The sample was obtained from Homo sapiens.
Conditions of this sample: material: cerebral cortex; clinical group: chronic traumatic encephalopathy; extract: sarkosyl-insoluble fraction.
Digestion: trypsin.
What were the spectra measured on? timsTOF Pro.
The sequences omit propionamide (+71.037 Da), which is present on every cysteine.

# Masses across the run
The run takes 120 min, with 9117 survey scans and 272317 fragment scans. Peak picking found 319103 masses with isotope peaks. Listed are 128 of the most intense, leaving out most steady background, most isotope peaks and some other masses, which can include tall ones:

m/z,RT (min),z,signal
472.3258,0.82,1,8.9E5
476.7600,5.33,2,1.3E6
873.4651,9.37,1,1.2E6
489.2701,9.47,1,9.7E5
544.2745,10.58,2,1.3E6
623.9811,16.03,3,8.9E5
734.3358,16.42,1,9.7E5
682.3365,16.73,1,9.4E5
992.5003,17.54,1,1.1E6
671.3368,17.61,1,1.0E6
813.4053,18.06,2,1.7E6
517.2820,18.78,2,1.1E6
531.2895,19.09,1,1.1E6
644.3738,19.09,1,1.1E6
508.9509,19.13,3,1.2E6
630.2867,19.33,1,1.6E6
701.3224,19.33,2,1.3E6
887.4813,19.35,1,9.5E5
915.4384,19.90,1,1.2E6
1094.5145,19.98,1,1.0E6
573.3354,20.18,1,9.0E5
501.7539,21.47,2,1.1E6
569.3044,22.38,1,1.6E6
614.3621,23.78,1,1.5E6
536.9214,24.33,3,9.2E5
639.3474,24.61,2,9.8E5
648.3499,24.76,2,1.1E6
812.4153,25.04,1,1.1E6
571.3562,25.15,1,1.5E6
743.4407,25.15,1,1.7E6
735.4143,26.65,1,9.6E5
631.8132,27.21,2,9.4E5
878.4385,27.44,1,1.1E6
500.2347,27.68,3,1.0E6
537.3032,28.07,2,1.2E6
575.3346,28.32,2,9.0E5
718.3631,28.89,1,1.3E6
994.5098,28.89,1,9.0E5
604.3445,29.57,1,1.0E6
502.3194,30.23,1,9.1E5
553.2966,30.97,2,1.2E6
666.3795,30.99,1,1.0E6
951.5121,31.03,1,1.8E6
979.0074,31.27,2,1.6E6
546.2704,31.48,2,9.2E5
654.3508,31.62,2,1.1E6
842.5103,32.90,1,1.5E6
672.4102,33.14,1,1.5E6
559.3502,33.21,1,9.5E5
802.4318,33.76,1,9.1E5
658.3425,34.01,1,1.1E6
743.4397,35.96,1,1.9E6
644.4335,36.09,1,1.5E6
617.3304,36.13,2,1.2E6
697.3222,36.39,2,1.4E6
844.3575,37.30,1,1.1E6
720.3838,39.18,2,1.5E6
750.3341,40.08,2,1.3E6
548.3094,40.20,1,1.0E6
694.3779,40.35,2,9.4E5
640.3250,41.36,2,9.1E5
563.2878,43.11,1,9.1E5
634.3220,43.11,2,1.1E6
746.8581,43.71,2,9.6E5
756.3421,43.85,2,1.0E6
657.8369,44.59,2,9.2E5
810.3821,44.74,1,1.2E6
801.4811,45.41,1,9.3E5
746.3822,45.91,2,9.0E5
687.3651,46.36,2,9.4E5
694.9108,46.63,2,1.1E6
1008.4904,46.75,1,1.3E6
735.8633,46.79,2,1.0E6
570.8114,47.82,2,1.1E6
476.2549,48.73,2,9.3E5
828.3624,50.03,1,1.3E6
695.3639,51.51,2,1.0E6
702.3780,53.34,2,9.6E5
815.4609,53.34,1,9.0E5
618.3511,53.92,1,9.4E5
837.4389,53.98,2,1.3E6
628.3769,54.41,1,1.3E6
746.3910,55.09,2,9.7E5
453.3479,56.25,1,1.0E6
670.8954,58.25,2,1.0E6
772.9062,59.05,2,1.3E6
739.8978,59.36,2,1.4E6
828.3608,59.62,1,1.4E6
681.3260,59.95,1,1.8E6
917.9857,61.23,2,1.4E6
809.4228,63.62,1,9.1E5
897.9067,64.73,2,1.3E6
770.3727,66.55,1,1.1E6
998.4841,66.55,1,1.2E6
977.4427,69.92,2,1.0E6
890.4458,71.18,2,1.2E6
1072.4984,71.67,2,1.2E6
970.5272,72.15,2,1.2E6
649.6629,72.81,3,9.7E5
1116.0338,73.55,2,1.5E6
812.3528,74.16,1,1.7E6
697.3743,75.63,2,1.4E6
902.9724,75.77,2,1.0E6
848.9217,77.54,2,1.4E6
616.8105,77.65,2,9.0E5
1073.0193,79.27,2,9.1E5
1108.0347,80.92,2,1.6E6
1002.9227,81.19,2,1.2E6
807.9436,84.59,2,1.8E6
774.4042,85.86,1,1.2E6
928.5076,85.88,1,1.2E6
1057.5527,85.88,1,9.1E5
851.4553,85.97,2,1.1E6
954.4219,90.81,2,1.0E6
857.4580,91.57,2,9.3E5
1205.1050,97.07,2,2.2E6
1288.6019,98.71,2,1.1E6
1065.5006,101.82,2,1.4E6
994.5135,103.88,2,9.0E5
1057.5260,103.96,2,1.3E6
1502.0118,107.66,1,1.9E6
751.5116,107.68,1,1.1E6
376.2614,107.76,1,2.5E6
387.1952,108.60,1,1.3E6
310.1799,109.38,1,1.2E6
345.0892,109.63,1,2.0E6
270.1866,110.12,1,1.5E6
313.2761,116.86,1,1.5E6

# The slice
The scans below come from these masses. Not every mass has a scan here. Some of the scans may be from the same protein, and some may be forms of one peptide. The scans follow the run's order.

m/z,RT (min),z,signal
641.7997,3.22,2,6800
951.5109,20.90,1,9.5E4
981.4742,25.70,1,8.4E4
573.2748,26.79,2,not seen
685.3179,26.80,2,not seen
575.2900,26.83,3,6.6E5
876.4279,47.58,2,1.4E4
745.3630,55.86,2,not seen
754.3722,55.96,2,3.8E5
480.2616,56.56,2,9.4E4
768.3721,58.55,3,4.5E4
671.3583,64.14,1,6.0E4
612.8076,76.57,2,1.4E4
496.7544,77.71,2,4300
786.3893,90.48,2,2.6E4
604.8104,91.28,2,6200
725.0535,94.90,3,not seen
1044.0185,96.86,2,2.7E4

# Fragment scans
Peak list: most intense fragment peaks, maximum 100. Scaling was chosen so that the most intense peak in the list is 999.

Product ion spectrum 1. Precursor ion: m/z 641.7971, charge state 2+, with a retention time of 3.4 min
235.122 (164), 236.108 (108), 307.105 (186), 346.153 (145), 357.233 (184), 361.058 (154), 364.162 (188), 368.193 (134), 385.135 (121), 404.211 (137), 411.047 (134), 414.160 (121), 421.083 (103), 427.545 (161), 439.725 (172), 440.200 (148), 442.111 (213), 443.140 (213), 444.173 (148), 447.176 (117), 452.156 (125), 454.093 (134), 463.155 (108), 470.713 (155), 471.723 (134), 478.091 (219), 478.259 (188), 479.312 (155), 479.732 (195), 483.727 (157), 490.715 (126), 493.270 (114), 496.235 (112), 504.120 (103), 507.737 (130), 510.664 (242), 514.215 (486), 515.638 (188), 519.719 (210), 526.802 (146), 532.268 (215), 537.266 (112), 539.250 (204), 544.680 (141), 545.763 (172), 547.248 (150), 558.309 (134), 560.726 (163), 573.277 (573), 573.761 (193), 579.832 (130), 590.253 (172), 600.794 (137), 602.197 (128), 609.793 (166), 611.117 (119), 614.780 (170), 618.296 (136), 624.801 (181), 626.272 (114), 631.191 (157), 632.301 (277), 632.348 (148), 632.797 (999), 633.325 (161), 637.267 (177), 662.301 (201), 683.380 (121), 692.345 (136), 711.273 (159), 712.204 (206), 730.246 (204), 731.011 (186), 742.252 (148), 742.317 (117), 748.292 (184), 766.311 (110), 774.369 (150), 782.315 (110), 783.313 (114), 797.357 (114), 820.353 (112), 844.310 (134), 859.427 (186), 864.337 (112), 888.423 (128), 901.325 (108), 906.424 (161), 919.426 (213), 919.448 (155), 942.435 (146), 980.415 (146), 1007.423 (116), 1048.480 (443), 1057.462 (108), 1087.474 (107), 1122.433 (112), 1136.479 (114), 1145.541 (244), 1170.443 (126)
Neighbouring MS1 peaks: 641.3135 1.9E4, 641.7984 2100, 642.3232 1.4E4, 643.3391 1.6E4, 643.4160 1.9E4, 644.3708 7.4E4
Sequence: HPESAEDLQEK
Estimated confidence: 99%
Fragment matches: 235.122 [b2] | 346.153 [b3-H2O] | 364.162 [b3] | 404.211 [y3] | 440.200 [b8++] | 514.215 [int(PESAE)] | 573.277 [y10++] | 632.797 [prec-H2O++] | 748.292 [b7-H2O] | 766.311 [b7] | 919.426 [y8] | 1007.423 [b9] | 1048.480 [y9] | 1136.479 [b10] | 1145.541 [y10]

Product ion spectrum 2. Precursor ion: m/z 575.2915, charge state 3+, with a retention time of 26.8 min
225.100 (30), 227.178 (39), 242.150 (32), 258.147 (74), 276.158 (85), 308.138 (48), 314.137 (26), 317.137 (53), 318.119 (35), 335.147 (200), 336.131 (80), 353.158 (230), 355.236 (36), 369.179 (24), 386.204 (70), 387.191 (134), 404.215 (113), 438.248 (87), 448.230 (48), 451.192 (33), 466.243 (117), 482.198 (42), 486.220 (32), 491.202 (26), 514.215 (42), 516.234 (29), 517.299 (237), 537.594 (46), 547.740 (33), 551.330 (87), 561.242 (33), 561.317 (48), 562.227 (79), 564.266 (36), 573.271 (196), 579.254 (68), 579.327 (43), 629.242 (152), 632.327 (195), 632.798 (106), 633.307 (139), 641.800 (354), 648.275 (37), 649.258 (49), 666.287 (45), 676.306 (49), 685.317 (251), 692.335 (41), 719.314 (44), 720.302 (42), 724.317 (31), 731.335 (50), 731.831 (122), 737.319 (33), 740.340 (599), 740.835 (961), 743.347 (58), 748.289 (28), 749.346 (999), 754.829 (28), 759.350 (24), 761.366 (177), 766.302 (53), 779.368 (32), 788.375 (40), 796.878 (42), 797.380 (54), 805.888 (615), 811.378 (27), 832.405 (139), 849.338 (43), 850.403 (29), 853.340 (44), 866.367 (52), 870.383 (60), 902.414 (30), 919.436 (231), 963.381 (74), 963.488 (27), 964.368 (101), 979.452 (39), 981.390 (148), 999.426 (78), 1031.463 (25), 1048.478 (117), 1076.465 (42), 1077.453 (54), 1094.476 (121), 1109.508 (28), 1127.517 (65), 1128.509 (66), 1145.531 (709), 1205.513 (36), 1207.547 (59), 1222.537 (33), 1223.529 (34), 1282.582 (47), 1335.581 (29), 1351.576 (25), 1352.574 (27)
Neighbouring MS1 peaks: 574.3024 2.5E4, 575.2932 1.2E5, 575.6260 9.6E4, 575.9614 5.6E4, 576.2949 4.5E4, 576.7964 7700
Compared with scan 1, this peptide measures about 441.27 Da heavier. Recurring here: scan 1's y3, y8, y9, y10 and y10++.
Sequence: LIQSHPESAEDLQEK
Estimated confidence: 99%
Fragment matches: 225.100 [int(SH)] | 227.178 [b2] | 242.150 [int(IQ)] | 258.147 [y2-H2O] | 276.158 [y2] | 314.137 [int(PES)] | 335.147 [int(QSH-H2O)] | 353.158 [int(QSH)] | 355.236 [b3] | 386.204 [y3-H2O] | 387.191 [y3-NH3] | 404.215 [y3] | 451.192 [int(SHPE)] | 466.243 [int(IQSH)] | 486.220 [int(EDLQ)] | 514.215 [int(PESAE)] | 516.234 [y9-NH3++] | 517.299 [y4] | 537.594 [y14+++] | 551.330 [a5] | 561.317 [b5-H2O] | 564.266 [y10-H2O++] | 573.271 [y10++] | 579.327 [b5] | 629.242 [int(PESAED)] | 632.327 [y5] | 632.798 [y11-H2O++] | 641.800 [y11++] | 676.306 [y12-H2O++] | 685.317 [y12++] | 740.340 [y13-H2O++] | 740.835 [y13-NH3++] | 743.347 [y6-H2O] | 749.346 [y13++] | 761.366 [y6] | 796.878 [y14-H2O++] | 797.380 [y14-NH3++] | 805.888 [y14++] | 832.405 [y7] | 902.414 [y8-NH3] | 919.436 [y8] | 963.488 [b9] | 1031.463 [y9-NH3] | 1048.478 [y9] | 1127.517 [y10-H2O] | 1128.509 [y10-NH3] | 1145.531 [y10] | 1207.547 [b11] | 1282.582 [y11]

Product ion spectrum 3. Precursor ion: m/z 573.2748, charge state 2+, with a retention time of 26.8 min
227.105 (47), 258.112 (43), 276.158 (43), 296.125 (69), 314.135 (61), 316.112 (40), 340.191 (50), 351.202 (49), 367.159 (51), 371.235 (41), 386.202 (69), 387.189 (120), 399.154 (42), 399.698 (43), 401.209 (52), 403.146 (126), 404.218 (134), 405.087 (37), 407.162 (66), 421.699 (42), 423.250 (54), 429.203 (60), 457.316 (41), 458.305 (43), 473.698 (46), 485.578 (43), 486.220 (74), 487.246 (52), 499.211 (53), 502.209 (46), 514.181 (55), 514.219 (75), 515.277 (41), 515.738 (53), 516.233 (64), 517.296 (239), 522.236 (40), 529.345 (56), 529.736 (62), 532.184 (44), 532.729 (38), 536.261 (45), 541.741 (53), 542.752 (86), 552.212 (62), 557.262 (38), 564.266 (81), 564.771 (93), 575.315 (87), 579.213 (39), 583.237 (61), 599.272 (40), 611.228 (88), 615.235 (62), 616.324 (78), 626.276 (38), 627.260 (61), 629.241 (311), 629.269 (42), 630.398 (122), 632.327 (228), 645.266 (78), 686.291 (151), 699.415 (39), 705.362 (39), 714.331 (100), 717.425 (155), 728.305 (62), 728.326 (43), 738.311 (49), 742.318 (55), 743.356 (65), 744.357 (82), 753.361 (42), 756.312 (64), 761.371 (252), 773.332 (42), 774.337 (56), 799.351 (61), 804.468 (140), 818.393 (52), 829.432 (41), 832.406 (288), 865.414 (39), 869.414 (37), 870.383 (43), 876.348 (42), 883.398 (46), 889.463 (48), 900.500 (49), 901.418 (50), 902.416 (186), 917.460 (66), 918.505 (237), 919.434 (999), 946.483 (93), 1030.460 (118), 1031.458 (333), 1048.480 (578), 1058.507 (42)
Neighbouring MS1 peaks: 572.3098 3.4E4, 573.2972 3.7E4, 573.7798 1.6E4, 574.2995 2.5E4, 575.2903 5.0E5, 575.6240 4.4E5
Relative to scan 1, the neutral mass is about 137.04 Da lighter. The peaks in common include scan 1's y3, y8 and y9. Shifted by that mass: that scan's b9 to 870.383 (b8 here).
Sequence: PESAEDLQEK
Estimated confidence: 99%
Fragment matches: 227.105 [b2] | 276.158 [y2] | 296.125 [b3-H2O] | 314.135 [b3] | 316.112 [int(AED)] | 367.159 [b4-H2O] | 386.202 [y3-H2O] | 387.189 [y3-NH3] | 403.146 [int(SAED)] | 404.218 [y3] | 486.220 [a5] | 514.219 [b5] | 515.738 [y9-H2O++] | 516.233 [y9-NH3++] | 517.296 [y4] | 564.266 [prec-H2O++] | 564.771 [prec-H2O++ isotope] | 611.228 [b6-H2O] | 629.241 [b6] | 632.327 [y5] | 714.331 [a7] | 742.318 [b7] | 743.356 [y6-H2O] | 761.371 [y6] | 832.406 [y7] | 870.383 [b8] | 901.418 [y8-H2O] | 902.416 [y8-NH3] | 919.434 [y8] | 1030.460 [y9-H2O] | 1031.458 [y9-NH3] | 1048.480 [y9]

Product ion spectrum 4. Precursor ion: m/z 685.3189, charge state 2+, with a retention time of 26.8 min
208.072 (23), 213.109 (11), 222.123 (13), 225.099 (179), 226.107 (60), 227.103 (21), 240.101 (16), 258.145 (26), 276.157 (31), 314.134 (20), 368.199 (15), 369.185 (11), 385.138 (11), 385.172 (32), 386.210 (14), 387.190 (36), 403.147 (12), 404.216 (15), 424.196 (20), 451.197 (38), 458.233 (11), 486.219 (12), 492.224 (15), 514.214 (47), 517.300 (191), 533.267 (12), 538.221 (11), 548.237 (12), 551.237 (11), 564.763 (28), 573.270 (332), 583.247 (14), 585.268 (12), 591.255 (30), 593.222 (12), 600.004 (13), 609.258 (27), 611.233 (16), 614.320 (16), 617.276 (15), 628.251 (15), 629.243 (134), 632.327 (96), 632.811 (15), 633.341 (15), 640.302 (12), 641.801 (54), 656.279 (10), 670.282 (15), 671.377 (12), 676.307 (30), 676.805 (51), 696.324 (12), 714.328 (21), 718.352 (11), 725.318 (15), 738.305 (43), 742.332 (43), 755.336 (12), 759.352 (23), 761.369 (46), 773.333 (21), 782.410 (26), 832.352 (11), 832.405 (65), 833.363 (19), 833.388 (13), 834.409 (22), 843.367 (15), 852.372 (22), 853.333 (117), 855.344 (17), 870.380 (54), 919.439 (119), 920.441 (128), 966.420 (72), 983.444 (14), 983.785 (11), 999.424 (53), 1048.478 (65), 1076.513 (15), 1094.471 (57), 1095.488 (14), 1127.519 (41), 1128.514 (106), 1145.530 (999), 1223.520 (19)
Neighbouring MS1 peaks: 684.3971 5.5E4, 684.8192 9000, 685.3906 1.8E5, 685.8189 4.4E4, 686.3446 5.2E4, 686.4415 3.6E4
Relative to scan 1, the neutral mass is about 87.04 Da heavier. Recurring here: that scan's y3, y8, y9, y10 and y10++. Shifted by that mass: scan 1's b3 to 451.197 (b4 here), b9 to 1094.471 (b10 here), b10 to 1223.520 (b11 here).
Sequence: SHPESAEDLQEK
Estimated confidence: 99%
Fragment matches: 225.099 [b2] | 227.103 [int(PE)] | 258.145 [y2-H2O] | 276.157 [y2] | 314.134 [int(PES)] | 385.172 [int(PESA)] | 386.210 [y3-H2O] | 387.190 [y3-NH3] | 403.147 [int(SAED)] | 404.216 [y3] | 451.197 [b4] | 486.219 [int(EDLQ)] | 514.214 [int(PESAE)] | 517.300 [y4] | 538.221 [b5] | 564.763 [y10-NH3++] | 573.270 [y10++] | 591.255 [b6-H2O] | 609.258 [b6] | 614.320 [y5-H2O] | 629.243 [int(PESAED)] | 632.327 [y5] | 641.801 [y11++] | 676.307 [prec-H2O++] | 676.805 [prec-NH3++] | 738.305 [b7] | 761.369 [y6] | 832.405 [y7] | 853.333 [b8] | 919.439 [y8] | 920.441 [y8 isotope] | 966.420 [b9] | 1048.478 [y9] | 1094.471 [b10] | 1127.519 [y10-H2O] | 1128.514 [y10-NH3] | 1145.530 [y10] | 1223.520 [b11]

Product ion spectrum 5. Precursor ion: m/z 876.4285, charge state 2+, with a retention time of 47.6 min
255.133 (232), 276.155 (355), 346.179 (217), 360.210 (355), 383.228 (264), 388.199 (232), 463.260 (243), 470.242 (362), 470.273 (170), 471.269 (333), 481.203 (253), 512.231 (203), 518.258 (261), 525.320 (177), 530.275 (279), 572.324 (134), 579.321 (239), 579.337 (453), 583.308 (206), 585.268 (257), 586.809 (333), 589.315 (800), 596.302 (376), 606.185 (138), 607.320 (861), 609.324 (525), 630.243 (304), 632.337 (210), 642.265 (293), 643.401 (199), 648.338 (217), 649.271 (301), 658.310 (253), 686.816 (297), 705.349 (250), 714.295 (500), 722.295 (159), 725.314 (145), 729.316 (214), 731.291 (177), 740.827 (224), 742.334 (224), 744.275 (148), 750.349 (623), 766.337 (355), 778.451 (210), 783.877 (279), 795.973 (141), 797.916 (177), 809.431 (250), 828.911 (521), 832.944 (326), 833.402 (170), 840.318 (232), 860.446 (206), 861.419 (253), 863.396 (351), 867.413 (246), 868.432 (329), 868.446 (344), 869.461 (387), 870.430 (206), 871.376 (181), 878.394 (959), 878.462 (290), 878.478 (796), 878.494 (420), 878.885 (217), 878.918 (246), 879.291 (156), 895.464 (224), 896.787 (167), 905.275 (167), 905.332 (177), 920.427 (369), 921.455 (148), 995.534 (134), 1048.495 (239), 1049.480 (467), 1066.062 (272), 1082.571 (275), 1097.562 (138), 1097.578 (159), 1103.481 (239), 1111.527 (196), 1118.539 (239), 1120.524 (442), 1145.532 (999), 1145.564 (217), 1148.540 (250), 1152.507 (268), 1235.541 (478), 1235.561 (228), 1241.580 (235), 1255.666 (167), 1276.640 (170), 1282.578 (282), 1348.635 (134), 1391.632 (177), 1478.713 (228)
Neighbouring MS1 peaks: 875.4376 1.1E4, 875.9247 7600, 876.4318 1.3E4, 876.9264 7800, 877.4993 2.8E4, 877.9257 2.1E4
Against scan 2, this peptide measures about 27.99 Da heavier. Shared peaks include scan 2's y2, y10 and y11. Shifted by that mass: scan 2's b3 to 383.228, b5 to 607.320, b11 to 1235.561.
Sequence: [Formyl]-LIQSHPESAEDLQEK
Estimated confidence: 55%
Could also be: LIQS[Formyl]HPESAEDLQEK, probability 5%
Fragment matches (top candidate): 276.155 [y2] | 383.228 [b3] | 579.321 [a5] | 607.320 [b5] | 740.827 [y13-NH3++] | 867.413 [prec-H2O++] | 1120.524 [b10] | 1145.532 [y10] | 1235.561 [b11] | 1282.578 [y11] | 1348.635 [b12]

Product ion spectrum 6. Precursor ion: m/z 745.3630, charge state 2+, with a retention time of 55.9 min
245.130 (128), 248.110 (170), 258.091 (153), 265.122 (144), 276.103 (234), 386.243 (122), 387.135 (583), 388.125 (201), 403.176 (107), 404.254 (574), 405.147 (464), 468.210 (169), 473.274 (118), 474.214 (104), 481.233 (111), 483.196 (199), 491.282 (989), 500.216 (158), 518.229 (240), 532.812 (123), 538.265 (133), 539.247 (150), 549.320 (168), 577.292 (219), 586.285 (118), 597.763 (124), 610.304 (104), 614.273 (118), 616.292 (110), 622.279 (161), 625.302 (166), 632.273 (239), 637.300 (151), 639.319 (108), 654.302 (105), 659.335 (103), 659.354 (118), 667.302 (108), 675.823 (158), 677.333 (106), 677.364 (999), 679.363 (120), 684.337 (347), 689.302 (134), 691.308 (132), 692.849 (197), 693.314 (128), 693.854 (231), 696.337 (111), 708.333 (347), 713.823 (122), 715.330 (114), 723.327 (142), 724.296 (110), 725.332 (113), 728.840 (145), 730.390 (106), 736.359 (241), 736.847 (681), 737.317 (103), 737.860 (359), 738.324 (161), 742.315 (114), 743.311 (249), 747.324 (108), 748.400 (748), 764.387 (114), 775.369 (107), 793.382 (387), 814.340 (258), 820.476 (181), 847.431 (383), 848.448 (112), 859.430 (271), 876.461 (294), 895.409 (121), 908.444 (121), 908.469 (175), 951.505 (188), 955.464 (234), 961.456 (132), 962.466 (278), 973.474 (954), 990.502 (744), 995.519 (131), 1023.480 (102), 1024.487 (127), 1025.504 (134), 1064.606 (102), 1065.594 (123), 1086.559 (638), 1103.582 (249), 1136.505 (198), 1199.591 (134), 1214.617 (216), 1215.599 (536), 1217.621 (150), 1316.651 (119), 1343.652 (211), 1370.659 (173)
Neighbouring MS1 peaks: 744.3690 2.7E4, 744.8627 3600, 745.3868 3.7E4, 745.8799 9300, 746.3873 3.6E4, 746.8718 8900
Sequence: CTE[Dehydrated]LNQAWSSLGK
Estimated confidence: 80%
Could also be: CT[Dehydrated]ELNQAWSSLGK, probability 5%
Fragment matches (top candidate): 248.110 [a2] | 258.091 [b2-H2O] | 276.103 [b2] | 386.243 [y4-H2O] | 387.135 [b3] | 404.254 [y4] | 473.274 [y5-H2O] | 491.282 [y5] | 500.216 [b4] | 659.354 [y6-H2O] | 677.364 [y6] | 730.390 [y7-H2O] | 736.359 [prec-H2O++] | 736.847 [prec-NH3++] | 742.315 [b6] | 748.400 [y7] | 859.430 [y8-NH3] | 876.461 [y8] | 973.474 [y9-NH3] | 990.502 [y9] | 1086.559 [y10-NH3] | 1103.582 [y10] | 1214.617 [y11]

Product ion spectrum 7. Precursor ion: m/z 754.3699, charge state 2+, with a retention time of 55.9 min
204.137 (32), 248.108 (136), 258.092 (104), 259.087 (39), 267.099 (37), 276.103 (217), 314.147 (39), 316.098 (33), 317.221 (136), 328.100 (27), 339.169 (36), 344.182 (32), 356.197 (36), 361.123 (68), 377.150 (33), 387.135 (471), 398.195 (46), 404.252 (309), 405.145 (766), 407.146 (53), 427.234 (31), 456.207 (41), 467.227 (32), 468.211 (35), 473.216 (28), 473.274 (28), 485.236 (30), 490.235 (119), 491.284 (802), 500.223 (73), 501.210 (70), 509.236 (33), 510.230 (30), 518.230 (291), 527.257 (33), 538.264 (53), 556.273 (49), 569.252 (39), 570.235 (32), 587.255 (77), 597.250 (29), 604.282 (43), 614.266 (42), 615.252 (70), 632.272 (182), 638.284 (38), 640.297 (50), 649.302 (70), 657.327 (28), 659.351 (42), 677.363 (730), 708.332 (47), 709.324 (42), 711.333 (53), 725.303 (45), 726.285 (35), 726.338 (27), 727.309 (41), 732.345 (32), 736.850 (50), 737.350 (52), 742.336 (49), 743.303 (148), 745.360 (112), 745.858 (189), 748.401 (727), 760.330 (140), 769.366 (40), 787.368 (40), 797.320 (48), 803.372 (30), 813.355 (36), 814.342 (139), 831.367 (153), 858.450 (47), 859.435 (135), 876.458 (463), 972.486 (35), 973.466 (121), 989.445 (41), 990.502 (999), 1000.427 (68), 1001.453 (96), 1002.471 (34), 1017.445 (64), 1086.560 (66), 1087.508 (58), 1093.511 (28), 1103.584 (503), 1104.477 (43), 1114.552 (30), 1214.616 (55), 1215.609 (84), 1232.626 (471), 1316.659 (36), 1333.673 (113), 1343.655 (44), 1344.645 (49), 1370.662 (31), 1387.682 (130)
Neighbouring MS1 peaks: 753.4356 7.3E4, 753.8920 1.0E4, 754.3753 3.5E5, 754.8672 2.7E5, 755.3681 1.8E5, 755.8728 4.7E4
Sequence: CTELNQAWSSLGK
Estimated confidence: 99%
Fragment matches: 204.137 [y2] | 248.108 [a2] | 258.092 [b2-H2O] | 276.103 [b2] | 314.147 [int(NQA)] | 317.221 [y3] | 344.182 [int(TEL)] | 377.150 [a3] | 387.135 [b3-H2O] | 404.252 [y4] | 405.145 [b3] | 427.234 [int(LNQA)] | 473.216 [int(QAWS)] | 473.274 [y5-H2O] | 485.236 [int(ELNQ)] | 490.235 [a4] | 491.284 [y5] | 500.223 [b4-H2O] | 518.230 [b4] | 604.282 [a5] | 614.266 [b5-H2O] | 615.252 [b5-NH3] | 632.272 [b5] | 659.351 [y6-H2O] | 677.363 [y6] | 743.303 [b6-NH3] | 745.360 [prec-H2O++] | 745.858 [prec-NH3++] | 748.401 [y7] | 760.330 [b6] | 803.372 [a7] | 813.355 [b7-H2O] | 814.342 [b7-NH3] | 831.367 [b7] | 858.450 [y8-H2O] | 859.435 [y8-NH3] | 876.458 [y8] | 972.486 [y9-H2O] | 973.466 [y9-NH3] | 990.502 [y9] | 1000.427 [b8-NH3] | 1017.445 [b8] | 1086.560 [y10-NH3] | 1103.584 [y10] | 1104.477 [b9] | 1214.616 [y11-H2O] | 1215.609 [y11-NH3] | 1232.626 [y11] | 1316.659 [y12-NH3] | 1333.673 [y12]

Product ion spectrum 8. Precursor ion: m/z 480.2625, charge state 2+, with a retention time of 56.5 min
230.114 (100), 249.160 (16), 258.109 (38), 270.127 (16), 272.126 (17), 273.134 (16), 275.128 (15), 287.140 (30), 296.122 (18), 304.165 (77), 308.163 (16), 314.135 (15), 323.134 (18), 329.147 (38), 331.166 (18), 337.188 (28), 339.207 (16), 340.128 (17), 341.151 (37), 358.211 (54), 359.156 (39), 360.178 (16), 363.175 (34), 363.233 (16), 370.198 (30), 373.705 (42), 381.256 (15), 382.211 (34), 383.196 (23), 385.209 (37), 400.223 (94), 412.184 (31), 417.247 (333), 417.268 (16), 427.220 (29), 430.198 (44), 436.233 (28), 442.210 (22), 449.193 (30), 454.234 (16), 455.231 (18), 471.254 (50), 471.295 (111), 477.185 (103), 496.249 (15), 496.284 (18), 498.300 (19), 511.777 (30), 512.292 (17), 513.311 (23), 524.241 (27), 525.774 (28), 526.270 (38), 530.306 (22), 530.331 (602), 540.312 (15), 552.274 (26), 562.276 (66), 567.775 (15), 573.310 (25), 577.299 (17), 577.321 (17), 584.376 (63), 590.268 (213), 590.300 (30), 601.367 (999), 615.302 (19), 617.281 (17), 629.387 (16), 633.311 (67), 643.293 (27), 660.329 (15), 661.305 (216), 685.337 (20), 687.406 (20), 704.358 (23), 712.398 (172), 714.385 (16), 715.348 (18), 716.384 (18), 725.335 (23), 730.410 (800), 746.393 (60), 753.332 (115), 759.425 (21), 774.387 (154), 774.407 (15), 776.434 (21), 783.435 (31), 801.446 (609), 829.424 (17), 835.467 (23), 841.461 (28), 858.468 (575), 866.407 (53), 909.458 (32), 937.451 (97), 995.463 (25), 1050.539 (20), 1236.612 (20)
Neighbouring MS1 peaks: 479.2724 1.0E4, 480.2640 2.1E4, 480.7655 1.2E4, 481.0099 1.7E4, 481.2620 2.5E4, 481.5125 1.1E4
Sequence: TGAEALLER
Estimated confidence: 99%
Fragment matches: 230.114 [b3] | 258.109 [int(GAE)] | 272.126 [int(AEA)] | 287.140 [y2-NH3] | 304.165 [y2] | 329.147 [int(GAEA)] | 341.151 [b4-H2O] | 359.156 [b4] | 385.209 [int(AEAL)] | 400.223 [y3-NH3] | 412.184 [b5-H2O] | 417.247 [y3] | 430.198 [b5] | 471.254 [prec-H2O++] | 513.311 [y4-NH3] | 530.331 [y4] | 601.367 [y5] | 712.398 [y6-H2O] | 730.410 [y6] | 783.435 [y7-H2O] | 801.446 [y7] | 858.468 [y8]

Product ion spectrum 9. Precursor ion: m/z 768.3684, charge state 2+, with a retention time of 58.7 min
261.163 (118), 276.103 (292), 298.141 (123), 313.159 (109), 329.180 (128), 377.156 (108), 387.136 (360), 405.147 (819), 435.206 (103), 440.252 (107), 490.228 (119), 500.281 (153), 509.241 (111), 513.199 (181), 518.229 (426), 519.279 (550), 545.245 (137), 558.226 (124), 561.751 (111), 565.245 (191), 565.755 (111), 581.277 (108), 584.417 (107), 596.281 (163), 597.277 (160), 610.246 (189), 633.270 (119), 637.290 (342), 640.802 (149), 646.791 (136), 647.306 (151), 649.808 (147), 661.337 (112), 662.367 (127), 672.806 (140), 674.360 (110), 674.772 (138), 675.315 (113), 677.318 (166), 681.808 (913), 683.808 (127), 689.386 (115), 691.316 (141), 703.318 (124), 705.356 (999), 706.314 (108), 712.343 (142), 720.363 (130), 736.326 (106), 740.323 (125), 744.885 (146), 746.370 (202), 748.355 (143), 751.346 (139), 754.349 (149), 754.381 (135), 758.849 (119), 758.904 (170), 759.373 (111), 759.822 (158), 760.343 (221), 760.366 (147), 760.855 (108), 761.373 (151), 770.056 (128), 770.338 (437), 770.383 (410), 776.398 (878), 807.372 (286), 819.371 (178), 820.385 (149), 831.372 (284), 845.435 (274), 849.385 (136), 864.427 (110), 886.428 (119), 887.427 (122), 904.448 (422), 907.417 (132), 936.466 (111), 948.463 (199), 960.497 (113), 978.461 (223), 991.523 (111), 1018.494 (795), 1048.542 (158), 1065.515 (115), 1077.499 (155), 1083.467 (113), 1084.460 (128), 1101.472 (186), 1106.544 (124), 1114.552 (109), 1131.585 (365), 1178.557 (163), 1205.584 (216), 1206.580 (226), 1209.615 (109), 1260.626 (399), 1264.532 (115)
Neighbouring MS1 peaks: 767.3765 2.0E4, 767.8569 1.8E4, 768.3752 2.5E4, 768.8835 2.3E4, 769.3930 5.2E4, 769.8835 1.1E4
Sequence: CTELNQAWS[Formyl]SLGK
Estimated confidence: 45%
Could also be: CTELNQAWSS[Formyl]LGK, probability 45%
Fragment matches (top candidate): 276.103 [b2] | 377.156 [a3] | 387.136 [b3-H2O] | 405.147 [b3] | 518.229 [b4] | 519.279 [y5] | 705.356 [y6] | 759.373 [y7-NH3] | 760.343 [b6] | 776.398 [y7] | 831.372 [b7] | 887.427 [y8-NH3] | 904.448 [y8] | 1018.494 [y9] | 1114.552 [y10-NH3] | 1131.585 [y10] | 1260.626 [y11]

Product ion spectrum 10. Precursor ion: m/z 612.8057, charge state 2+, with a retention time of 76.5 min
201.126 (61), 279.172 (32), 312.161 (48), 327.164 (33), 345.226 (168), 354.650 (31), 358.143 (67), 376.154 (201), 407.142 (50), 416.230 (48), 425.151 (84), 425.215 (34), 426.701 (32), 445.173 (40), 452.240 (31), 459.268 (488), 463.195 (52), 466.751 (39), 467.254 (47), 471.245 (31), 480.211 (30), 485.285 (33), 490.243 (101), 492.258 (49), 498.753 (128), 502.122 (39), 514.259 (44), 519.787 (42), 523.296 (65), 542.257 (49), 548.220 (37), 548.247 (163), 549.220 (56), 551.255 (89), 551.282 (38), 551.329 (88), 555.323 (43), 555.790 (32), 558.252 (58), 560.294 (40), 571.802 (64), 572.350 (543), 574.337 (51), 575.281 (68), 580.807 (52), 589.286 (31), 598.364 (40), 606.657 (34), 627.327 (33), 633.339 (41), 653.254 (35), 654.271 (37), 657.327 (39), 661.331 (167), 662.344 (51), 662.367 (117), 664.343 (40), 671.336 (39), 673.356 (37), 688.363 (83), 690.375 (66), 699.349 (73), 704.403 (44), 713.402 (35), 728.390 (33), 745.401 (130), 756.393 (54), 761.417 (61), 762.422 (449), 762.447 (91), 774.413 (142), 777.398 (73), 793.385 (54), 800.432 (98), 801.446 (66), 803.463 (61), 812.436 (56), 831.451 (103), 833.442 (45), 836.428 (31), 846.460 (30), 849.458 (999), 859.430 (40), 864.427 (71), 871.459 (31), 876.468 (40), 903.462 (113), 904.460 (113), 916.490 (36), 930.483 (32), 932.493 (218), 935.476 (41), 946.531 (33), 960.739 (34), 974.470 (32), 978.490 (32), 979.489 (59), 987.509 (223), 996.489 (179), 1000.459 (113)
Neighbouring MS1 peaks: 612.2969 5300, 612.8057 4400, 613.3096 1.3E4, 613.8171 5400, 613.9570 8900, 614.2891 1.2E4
Sequence: DLM[Oxidation]SW[Trp->Kynurenin]INGIR
Estimated confidence: 90%
Fragment matches: 201.126 [a2] | 345.226 [y3] | 358.143 [b3-H2O] | 376.154 [b3] | 407.142 [int(M[Oxidation]SW[Trp->Kynurenin]-H2O)] | 416.230 [y7-H2O++] | 425.151 [int(M[Oxidation]SW[Trp->Kynurenin])] | 445.173 [b4-H2O] | 459.268 [y4] | 466.751 [y8-CH4SO++] | 467.254 [y8-CH4SO++ isotope] | 490.243 [y8-NH3++] | 498.753 [y8++] | 555.323 [y5-NH3] | 572.350 [y5] | 580.807 [prec-CH4SO++] | 653.254 [b5] | 745.401 [y6-NH3] | 762.422 [y6] | 831.451 [y7-H2O] | 849.458 [y7] | 932.493 [y8-CH4SO] | 978.490 [y8-H2O] | 996.489 [y8]

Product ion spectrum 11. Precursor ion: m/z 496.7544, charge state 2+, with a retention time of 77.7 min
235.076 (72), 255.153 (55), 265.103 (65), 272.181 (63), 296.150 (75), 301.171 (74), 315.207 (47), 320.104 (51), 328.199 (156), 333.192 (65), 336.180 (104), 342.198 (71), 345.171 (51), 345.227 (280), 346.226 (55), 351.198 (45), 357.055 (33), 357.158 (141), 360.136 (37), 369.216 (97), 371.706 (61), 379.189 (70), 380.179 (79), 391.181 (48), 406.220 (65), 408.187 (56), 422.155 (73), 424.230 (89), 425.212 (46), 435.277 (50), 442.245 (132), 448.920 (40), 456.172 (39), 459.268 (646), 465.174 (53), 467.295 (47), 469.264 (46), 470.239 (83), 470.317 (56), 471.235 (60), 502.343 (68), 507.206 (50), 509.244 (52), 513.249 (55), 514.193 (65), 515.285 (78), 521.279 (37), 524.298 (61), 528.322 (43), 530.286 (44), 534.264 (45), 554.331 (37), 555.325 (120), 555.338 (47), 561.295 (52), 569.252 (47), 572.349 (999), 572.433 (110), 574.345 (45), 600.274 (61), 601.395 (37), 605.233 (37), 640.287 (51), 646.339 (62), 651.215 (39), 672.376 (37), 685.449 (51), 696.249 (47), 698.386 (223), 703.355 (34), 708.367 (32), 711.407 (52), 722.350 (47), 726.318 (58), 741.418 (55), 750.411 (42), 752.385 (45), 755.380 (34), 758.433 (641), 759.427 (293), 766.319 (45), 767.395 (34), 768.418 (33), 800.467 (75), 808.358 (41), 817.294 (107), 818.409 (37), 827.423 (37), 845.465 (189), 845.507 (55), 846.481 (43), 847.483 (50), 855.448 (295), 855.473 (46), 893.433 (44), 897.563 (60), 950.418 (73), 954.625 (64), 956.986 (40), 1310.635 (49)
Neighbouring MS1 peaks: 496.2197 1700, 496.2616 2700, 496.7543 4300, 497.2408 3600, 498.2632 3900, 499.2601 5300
Compared with scan 10, this peptide measures about 232.10 Da lighter. Shared peaks include scan 10's y3, y4 and y5.
Sequence: M[Oxidation]SWINGIR
Estimated confidence: 99%
Fragment matches: 235.076 [b2] | 328.199 [y3-NH3] | 345.227 [y3] | 357.158 [b3-CH4SO] | 442.245 [y4-NH3] | 459.268 [y4] | 470.239 [b4-CH4SO] | 471.235 [int(WING)] | 555.325 [y5-NH3] | 572.349 [y5] | 758.433 [y6] | 845.465 [y7]

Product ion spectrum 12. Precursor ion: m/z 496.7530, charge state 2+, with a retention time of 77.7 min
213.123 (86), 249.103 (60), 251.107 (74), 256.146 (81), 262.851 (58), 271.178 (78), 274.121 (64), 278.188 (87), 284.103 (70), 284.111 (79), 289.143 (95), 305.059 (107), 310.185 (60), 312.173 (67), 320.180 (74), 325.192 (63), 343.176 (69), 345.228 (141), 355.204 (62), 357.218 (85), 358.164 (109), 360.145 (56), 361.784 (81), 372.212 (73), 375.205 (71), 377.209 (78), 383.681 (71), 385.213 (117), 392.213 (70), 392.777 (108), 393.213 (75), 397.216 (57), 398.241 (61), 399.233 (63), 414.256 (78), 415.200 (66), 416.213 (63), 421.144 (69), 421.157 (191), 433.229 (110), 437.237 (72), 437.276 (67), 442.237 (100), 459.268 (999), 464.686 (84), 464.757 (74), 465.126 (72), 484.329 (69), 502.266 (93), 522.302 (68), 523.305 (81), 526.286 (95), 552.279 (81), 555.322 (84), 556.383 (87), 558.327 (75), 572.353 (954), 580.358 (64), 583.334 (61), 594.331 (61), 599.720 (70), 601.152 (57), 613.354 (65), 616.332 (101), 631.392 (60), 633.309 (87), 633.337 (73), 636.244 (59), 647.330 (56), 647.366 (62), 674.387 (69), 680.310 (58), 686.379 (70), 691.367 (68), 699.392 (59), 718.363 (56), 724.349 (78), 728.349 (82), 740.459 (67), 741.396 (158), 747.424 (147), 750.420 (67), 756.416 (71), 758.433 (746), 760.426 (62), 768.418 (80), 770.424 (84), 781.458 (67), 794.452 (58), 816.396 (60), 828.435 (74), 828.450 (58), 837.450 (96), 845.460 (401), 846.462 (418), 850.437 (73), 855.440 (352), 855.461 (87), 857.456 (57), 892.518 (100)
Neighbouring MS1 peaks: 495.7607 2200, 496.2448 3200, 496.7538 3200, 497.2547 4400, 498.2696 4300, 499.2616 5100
Same precursor as scan 11 and at about the same time. The peaks in common include scan 11's y3, y4, y5, y6 and y7.
Sequence: M[Oxidation]SWINGIR
Estimated confidence: 99%
Fragment matches: 271.178 [y2-NH3] | 345.228 [y3] | 398.241 [int(INGI)] | 421.157 [b3] | 442.237 [y4-NH3] | 459.268 [y4] | 464.757 [prec-CH4SO++] | 555.322 [y5-NH3] | 572.353 [y5] | 741.396 [y6-NH3] | 758.433 [y6] | 828.435 [y7-NH3] | 845.460 [y7] | 846.462 [y7 isotope]

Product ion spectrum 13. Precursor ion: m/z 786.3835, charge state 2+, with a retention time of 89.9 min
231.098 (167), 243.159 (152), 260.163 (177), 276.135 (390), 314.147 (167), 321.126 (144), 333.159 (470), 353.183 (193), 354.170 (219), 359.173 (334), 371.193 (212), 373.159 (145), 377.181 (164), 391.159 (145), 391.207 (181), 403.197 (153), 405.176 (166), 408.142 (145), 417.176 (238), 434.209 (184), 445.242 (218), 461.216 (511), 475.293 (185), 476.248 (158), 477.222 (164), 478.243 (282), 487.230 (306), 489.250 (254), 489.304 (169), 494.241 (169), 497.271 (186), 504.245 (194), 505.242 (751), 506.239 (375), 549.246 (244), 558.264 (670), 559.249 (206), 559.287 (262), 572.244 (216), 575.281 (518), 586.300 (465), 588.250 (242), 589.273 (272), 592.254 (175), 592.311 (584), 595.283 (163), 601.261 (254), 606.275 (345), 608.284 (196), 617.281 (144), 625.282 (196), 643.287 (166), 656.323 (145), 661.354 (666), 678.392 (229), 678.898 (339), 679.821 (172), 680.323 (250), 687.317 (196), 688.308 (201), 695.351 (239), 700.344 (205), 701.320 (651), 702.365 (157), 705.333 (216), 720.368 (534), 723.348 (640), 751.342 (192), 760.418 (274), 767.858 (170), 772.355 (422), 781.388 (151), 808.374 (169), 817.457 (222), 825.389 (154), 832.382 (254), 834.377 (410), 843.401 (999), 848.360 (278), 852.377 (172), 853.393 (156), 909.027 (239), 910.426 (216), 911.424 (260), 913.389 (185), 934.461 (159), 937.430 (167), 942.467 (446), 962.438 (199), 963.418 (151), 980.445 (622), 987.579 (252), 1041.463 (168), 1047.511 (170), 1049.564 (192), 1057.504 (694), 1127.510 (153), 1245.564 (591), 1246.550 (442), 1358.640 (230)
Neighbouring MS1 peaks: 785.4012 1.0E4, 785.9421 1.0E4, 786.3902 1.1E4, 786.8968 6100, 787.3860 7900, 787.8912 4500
Sequence: AGTFQAFEQFGQQL
Estimated confidence: 99%
Fragment matches: 260.163 [y2] | 314.147 [int(GQQ)] | 333.159 [int(QFG)] | 359.173 [b4-H2O] | 371.193 [y3-NH3] | 377.181 [b4] | 405.176 [int(FEQ)] | 445.242 [y4] | 461.216 [int(QFGQ)] | 487.230 [b5-H2O] | 494.241 [int(FQAF)] | 505.242 [b5] | 558.264 [b6-H2O] | 559.249 [b6-NH3] | 575.281 [y5-NH3] | 592.311 [y5] | 695.351 [a7] | 705.333 [b7-H2O] | 720.368 [y6] | 723.348 [b7] | 832.382 [y7-NH3] | 834.377 [b8-H2O] | 852.377 [b8] | 962.438 [b9-H2O] | 963.418 [b9-NH3] | 980.445 [b9] | 1127.510 [b10]

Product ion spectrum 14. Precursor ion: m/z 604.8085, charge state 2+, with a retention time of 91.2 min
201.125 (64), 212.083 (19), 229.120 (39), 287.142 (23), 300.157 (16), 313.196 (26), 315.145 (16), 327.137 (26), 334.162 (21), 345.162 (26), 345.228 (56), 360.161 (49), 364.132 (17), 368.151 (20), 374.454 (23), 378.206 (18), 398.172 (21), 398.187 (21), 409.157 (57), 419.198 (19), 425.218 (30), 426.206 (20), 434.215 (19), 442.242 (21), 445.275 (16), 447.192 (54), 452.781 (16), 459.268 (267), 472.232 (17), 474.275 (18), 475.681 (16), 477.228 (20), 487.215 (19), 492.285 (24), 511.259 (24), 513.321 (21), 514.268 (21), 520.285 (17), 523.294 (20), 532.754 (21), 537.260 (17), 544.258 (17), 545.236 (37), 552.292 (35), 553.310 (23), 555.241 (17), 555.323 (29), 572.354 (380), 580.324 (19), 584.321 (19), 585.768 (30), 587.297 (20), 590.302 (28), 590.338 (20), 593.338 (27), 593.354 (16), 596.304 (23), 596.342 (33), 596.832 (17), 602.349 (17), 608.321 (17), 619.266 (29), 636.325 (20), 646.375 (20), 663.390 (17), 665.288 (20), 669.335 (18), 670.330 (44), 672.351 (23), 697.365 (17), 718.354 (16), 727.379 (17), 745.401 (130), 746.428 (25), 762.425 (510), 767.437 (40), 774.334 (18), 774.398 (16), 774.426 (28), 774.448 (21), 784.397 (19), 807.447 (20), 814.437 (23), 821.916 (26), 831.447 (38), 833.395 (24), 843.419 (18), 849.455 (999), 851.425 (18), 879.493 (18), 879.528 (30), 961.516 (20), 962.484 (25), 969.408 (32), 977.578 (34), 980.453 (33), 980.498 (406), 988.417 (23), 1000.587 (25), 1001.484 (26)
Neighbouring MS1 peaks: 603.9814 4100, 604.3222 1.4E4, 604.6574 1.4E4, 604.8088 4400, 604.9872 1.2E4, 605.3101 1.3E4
Against scan 10, this peptide measures about 15.99 Da lighter. The peaks in common include scan 10's y3, y4, y5, y6 and y7. Moved by the same mass: that scan's b3 to 360.161, y8 to 980.498.
Sequence: DLMSW[Trp->Kynurenin]INGIR
Estimated confidence: 90%
Fragment matches: 201.125 [a2] | 229.120 [b2] | 345.228 [y3] | 360.161 [b3] | 409.157 [int(MSW[Trp->Kynurenin])] | 419.198 [a4] | 442.242 [y4-NH3] | 447.192 [b4] | 459.268 [y4] | 555.323 [y5-NH3] | 572.354 [y5] | 596.304 [prec-NH3++] | 619.266 [b5-H2O] | 745.401 [y6-NH3] | 762.425 [y6] | 831.447 [y7-H2O] | 849.455 [y7] | 962.484 [y8-H2O] | 980.498 [y8]

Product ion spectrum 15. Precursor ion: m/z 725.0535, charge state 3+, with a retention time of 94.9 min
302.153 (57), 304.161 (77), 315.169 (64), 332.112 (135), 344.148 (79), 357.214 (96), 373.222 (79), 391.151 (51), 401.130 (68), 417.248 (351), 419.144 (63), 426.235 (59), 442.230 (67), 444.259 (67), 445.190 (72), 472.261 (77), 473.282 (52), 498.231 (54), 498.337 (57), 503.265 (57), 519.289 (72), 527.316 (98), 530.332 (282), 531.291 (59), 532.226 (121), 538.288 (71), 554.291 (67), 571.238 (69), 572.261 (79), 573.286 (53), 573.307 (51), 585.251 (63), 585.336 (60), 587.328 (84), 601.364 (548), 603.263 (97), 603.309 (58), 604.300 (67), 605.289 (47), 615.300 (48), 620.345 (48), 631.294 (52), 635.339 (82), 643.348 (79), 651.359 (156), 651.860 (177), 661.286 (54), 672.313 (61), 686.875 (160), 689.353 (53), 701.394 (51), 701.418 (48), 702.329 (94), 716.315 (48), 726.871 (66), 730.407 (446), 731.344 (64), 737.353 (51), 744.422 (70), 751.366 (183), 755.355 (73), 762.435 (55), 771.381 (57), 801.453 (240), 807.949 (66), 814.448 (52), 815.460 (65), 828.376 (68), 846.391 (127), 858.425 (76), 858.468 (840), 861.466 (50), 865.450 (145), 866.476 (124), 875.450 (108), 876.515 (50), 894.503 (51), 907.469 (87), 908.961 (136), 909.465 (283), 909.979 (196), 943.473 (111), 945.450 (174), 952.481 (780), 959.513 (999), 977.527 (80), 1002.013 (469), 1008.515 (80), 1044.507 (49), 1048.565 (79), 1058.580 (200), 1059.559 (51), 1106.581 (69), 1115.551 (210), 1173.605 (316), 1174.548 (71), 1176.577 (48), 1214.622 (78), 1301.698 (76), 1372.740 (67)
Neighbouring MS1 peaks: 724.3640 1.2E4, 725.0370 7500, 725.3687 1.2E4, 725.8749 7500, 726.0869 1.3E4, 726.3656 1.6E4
Compared with scan 8, the neutral mass is about 1213.63 Da heavier. The peaks in common include scan 8's y2, y3, y4, y5, y6, y7 and y8.
Sequence: GLVSSDELAKDVTGAEALLER
Estimated confidence: 99%
Fragment matches: 304.161 [y2] | 357.214 [b4] | 417.248 [y3] | 426.235 [b5-H2O] | 445.190 [int(SDEL)] | 530.332 [y4] | 601.364 [y5] | 651.359 [y12++] | 651.860 [y12++ isotope] | 686.875 [y13++] | 730.407 [y6] | 801.453 [y7] | 807.949 [y15++] | 858.468 [y8] | 865.450 [y16++] | 908.961 [y17++] | 909.465 [y17++ isotope] | 943.473 [y18-H2O++] | 952.481 [y18++] | 959.513 [y9] | 1002.013 [y19++] | 1058.580 [y10] | 1115.551 [b11] | 1173.605 [y11] | 1214.622 [b12] | 1301.698 [y12] | 1372.740 [y13]

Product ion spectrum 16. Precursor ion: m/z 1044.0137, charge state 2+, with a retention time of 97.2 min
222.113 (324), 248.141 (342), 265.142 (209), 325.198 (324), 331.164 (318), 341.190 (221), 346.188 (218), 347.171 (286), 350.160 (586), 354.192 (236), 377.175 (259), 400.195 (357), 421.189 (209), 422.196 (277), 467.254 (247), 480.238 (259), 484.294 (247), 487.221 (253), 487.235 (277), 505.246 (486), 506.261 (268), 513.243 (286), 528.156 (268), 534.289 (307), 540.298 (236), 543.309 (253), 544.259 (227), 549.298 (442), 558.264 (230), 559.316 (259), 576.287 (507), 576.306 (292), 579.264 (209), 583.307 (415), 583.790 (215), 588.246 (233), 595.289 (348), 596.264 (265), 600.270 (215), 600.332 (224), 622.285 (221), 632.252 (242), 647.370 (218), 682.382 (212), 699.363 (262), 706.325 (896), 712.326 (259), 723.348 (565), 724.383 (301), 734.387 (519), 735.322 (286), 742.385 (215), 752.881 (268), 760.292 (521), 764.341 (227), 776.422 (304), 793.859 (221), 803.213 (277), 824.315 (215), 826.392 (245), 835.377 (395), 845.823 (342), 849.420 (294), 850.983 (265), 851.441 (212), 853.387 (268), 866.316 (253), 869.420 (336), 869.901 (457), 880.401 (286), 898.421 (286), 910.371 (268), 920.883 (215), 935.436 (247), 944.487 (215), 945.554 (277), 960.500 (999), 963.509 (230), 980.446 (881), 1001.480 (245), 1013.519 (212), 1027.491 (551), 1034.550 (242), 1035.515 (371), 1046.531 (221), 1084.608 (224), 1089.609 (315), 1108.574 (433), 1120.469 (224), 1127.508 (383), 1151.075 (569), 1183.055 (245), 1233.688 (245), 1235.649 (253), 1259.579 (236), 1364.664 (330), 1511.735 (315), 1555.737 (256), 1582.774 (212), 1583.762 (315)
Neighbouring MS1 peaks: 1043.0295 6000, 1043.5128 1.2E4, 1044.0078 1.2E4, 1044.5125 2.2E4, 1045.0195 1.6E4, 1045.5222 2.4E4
Against scan 13, this peptide measures about 515.26 Da heavier. The peaks in common include scan 13's b4, b5, b7, b9 and b10. Moved by the same mass: scan 13's y4 to 960.500 (y9 here), y6 to 1235.649 (y11 here).
Sequence: AGTFQAFEQFGQQLLAHGH
Estimated confidence: 99%
Fragment matches: 347.171 [int(FQA)] | 350.160 [y3] | 377.175 [b4] | 421.189 [y4] | 487.235 [b5-H2O] | 505.246 [b5] | 534.289 [y5] | 558.264 [b6-H2O] | 576.287 [b6] | 647.370 [y6] | 706.325 [b7-NH3] | 723.348 [b7] | 835.377 [b8-NH3] | 960.500 [y9] | 980.446 [b9] | 1035.515 [prec-NH3++] | 1127.508 [b10] | 1235.649 [y11] | 1364.664 [y12] | 1511.735 [y13] | 1582.774 [y14]

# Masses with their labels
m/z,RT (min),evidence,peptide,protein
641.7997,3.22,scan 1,HPESAEDLQEK,SPTAN1
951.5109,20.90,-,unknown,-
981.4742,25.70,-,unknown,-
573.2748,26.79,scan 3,PESAEDLQEK,SPTAN1
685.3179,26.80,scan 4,SHPESAEDLQEK,SPTAN1
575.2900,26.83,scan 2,LIQSHPESAEDLQEK,SPTAN1
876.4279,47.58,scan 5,[Formyl]-LIQSHPESAEDLQEK (uncertain),"SPTAN1, if the peptide is right"
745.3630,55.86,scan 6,CTE[Dehydrated]LNQAWSSLGK (site uncertain),SPTAN1
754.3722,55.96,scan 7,CTELNQAWSSLGK,SPTAN1
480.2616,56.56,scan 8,TGAEALLER,SPTAN1
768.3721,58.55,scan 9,CTELNQAWS[Formyl]SLGK (site uncertain),SPTAN1
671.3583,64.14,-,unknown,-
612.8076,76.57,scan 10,DLM[Oxidation]SW[Trp->Kynurenin]INGIR,SPTAN1
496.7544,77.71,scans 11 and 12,M[Oxidation]SWINGIR,SPTAN1
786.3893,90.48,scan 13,AGTFQAFEQFGQQL,SPTAN1
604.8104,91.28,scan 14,DLMSW[Trp->Kynurenin]INGIR,SPTAN1
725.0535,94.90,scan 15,GLVSSDELAKDVTGAEALLER,SPTAN1
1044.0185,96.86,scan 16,AGTFQAFEQFGQQLLAHGH,SPTAN1

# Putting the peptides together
- Scans 1, 2, 3, 4, 6, 7, 8, 9, 10, 11, 12, 13, 14, 15 and 16: 11 peptides of Spectrin alpha chain, non-erythrocytic 1 (SPTAN1, Q13813). These scans cover residues 1299-1326, 1350-1380 and 1392-1410 of its 2472 residues. Scan 5 may belong here too.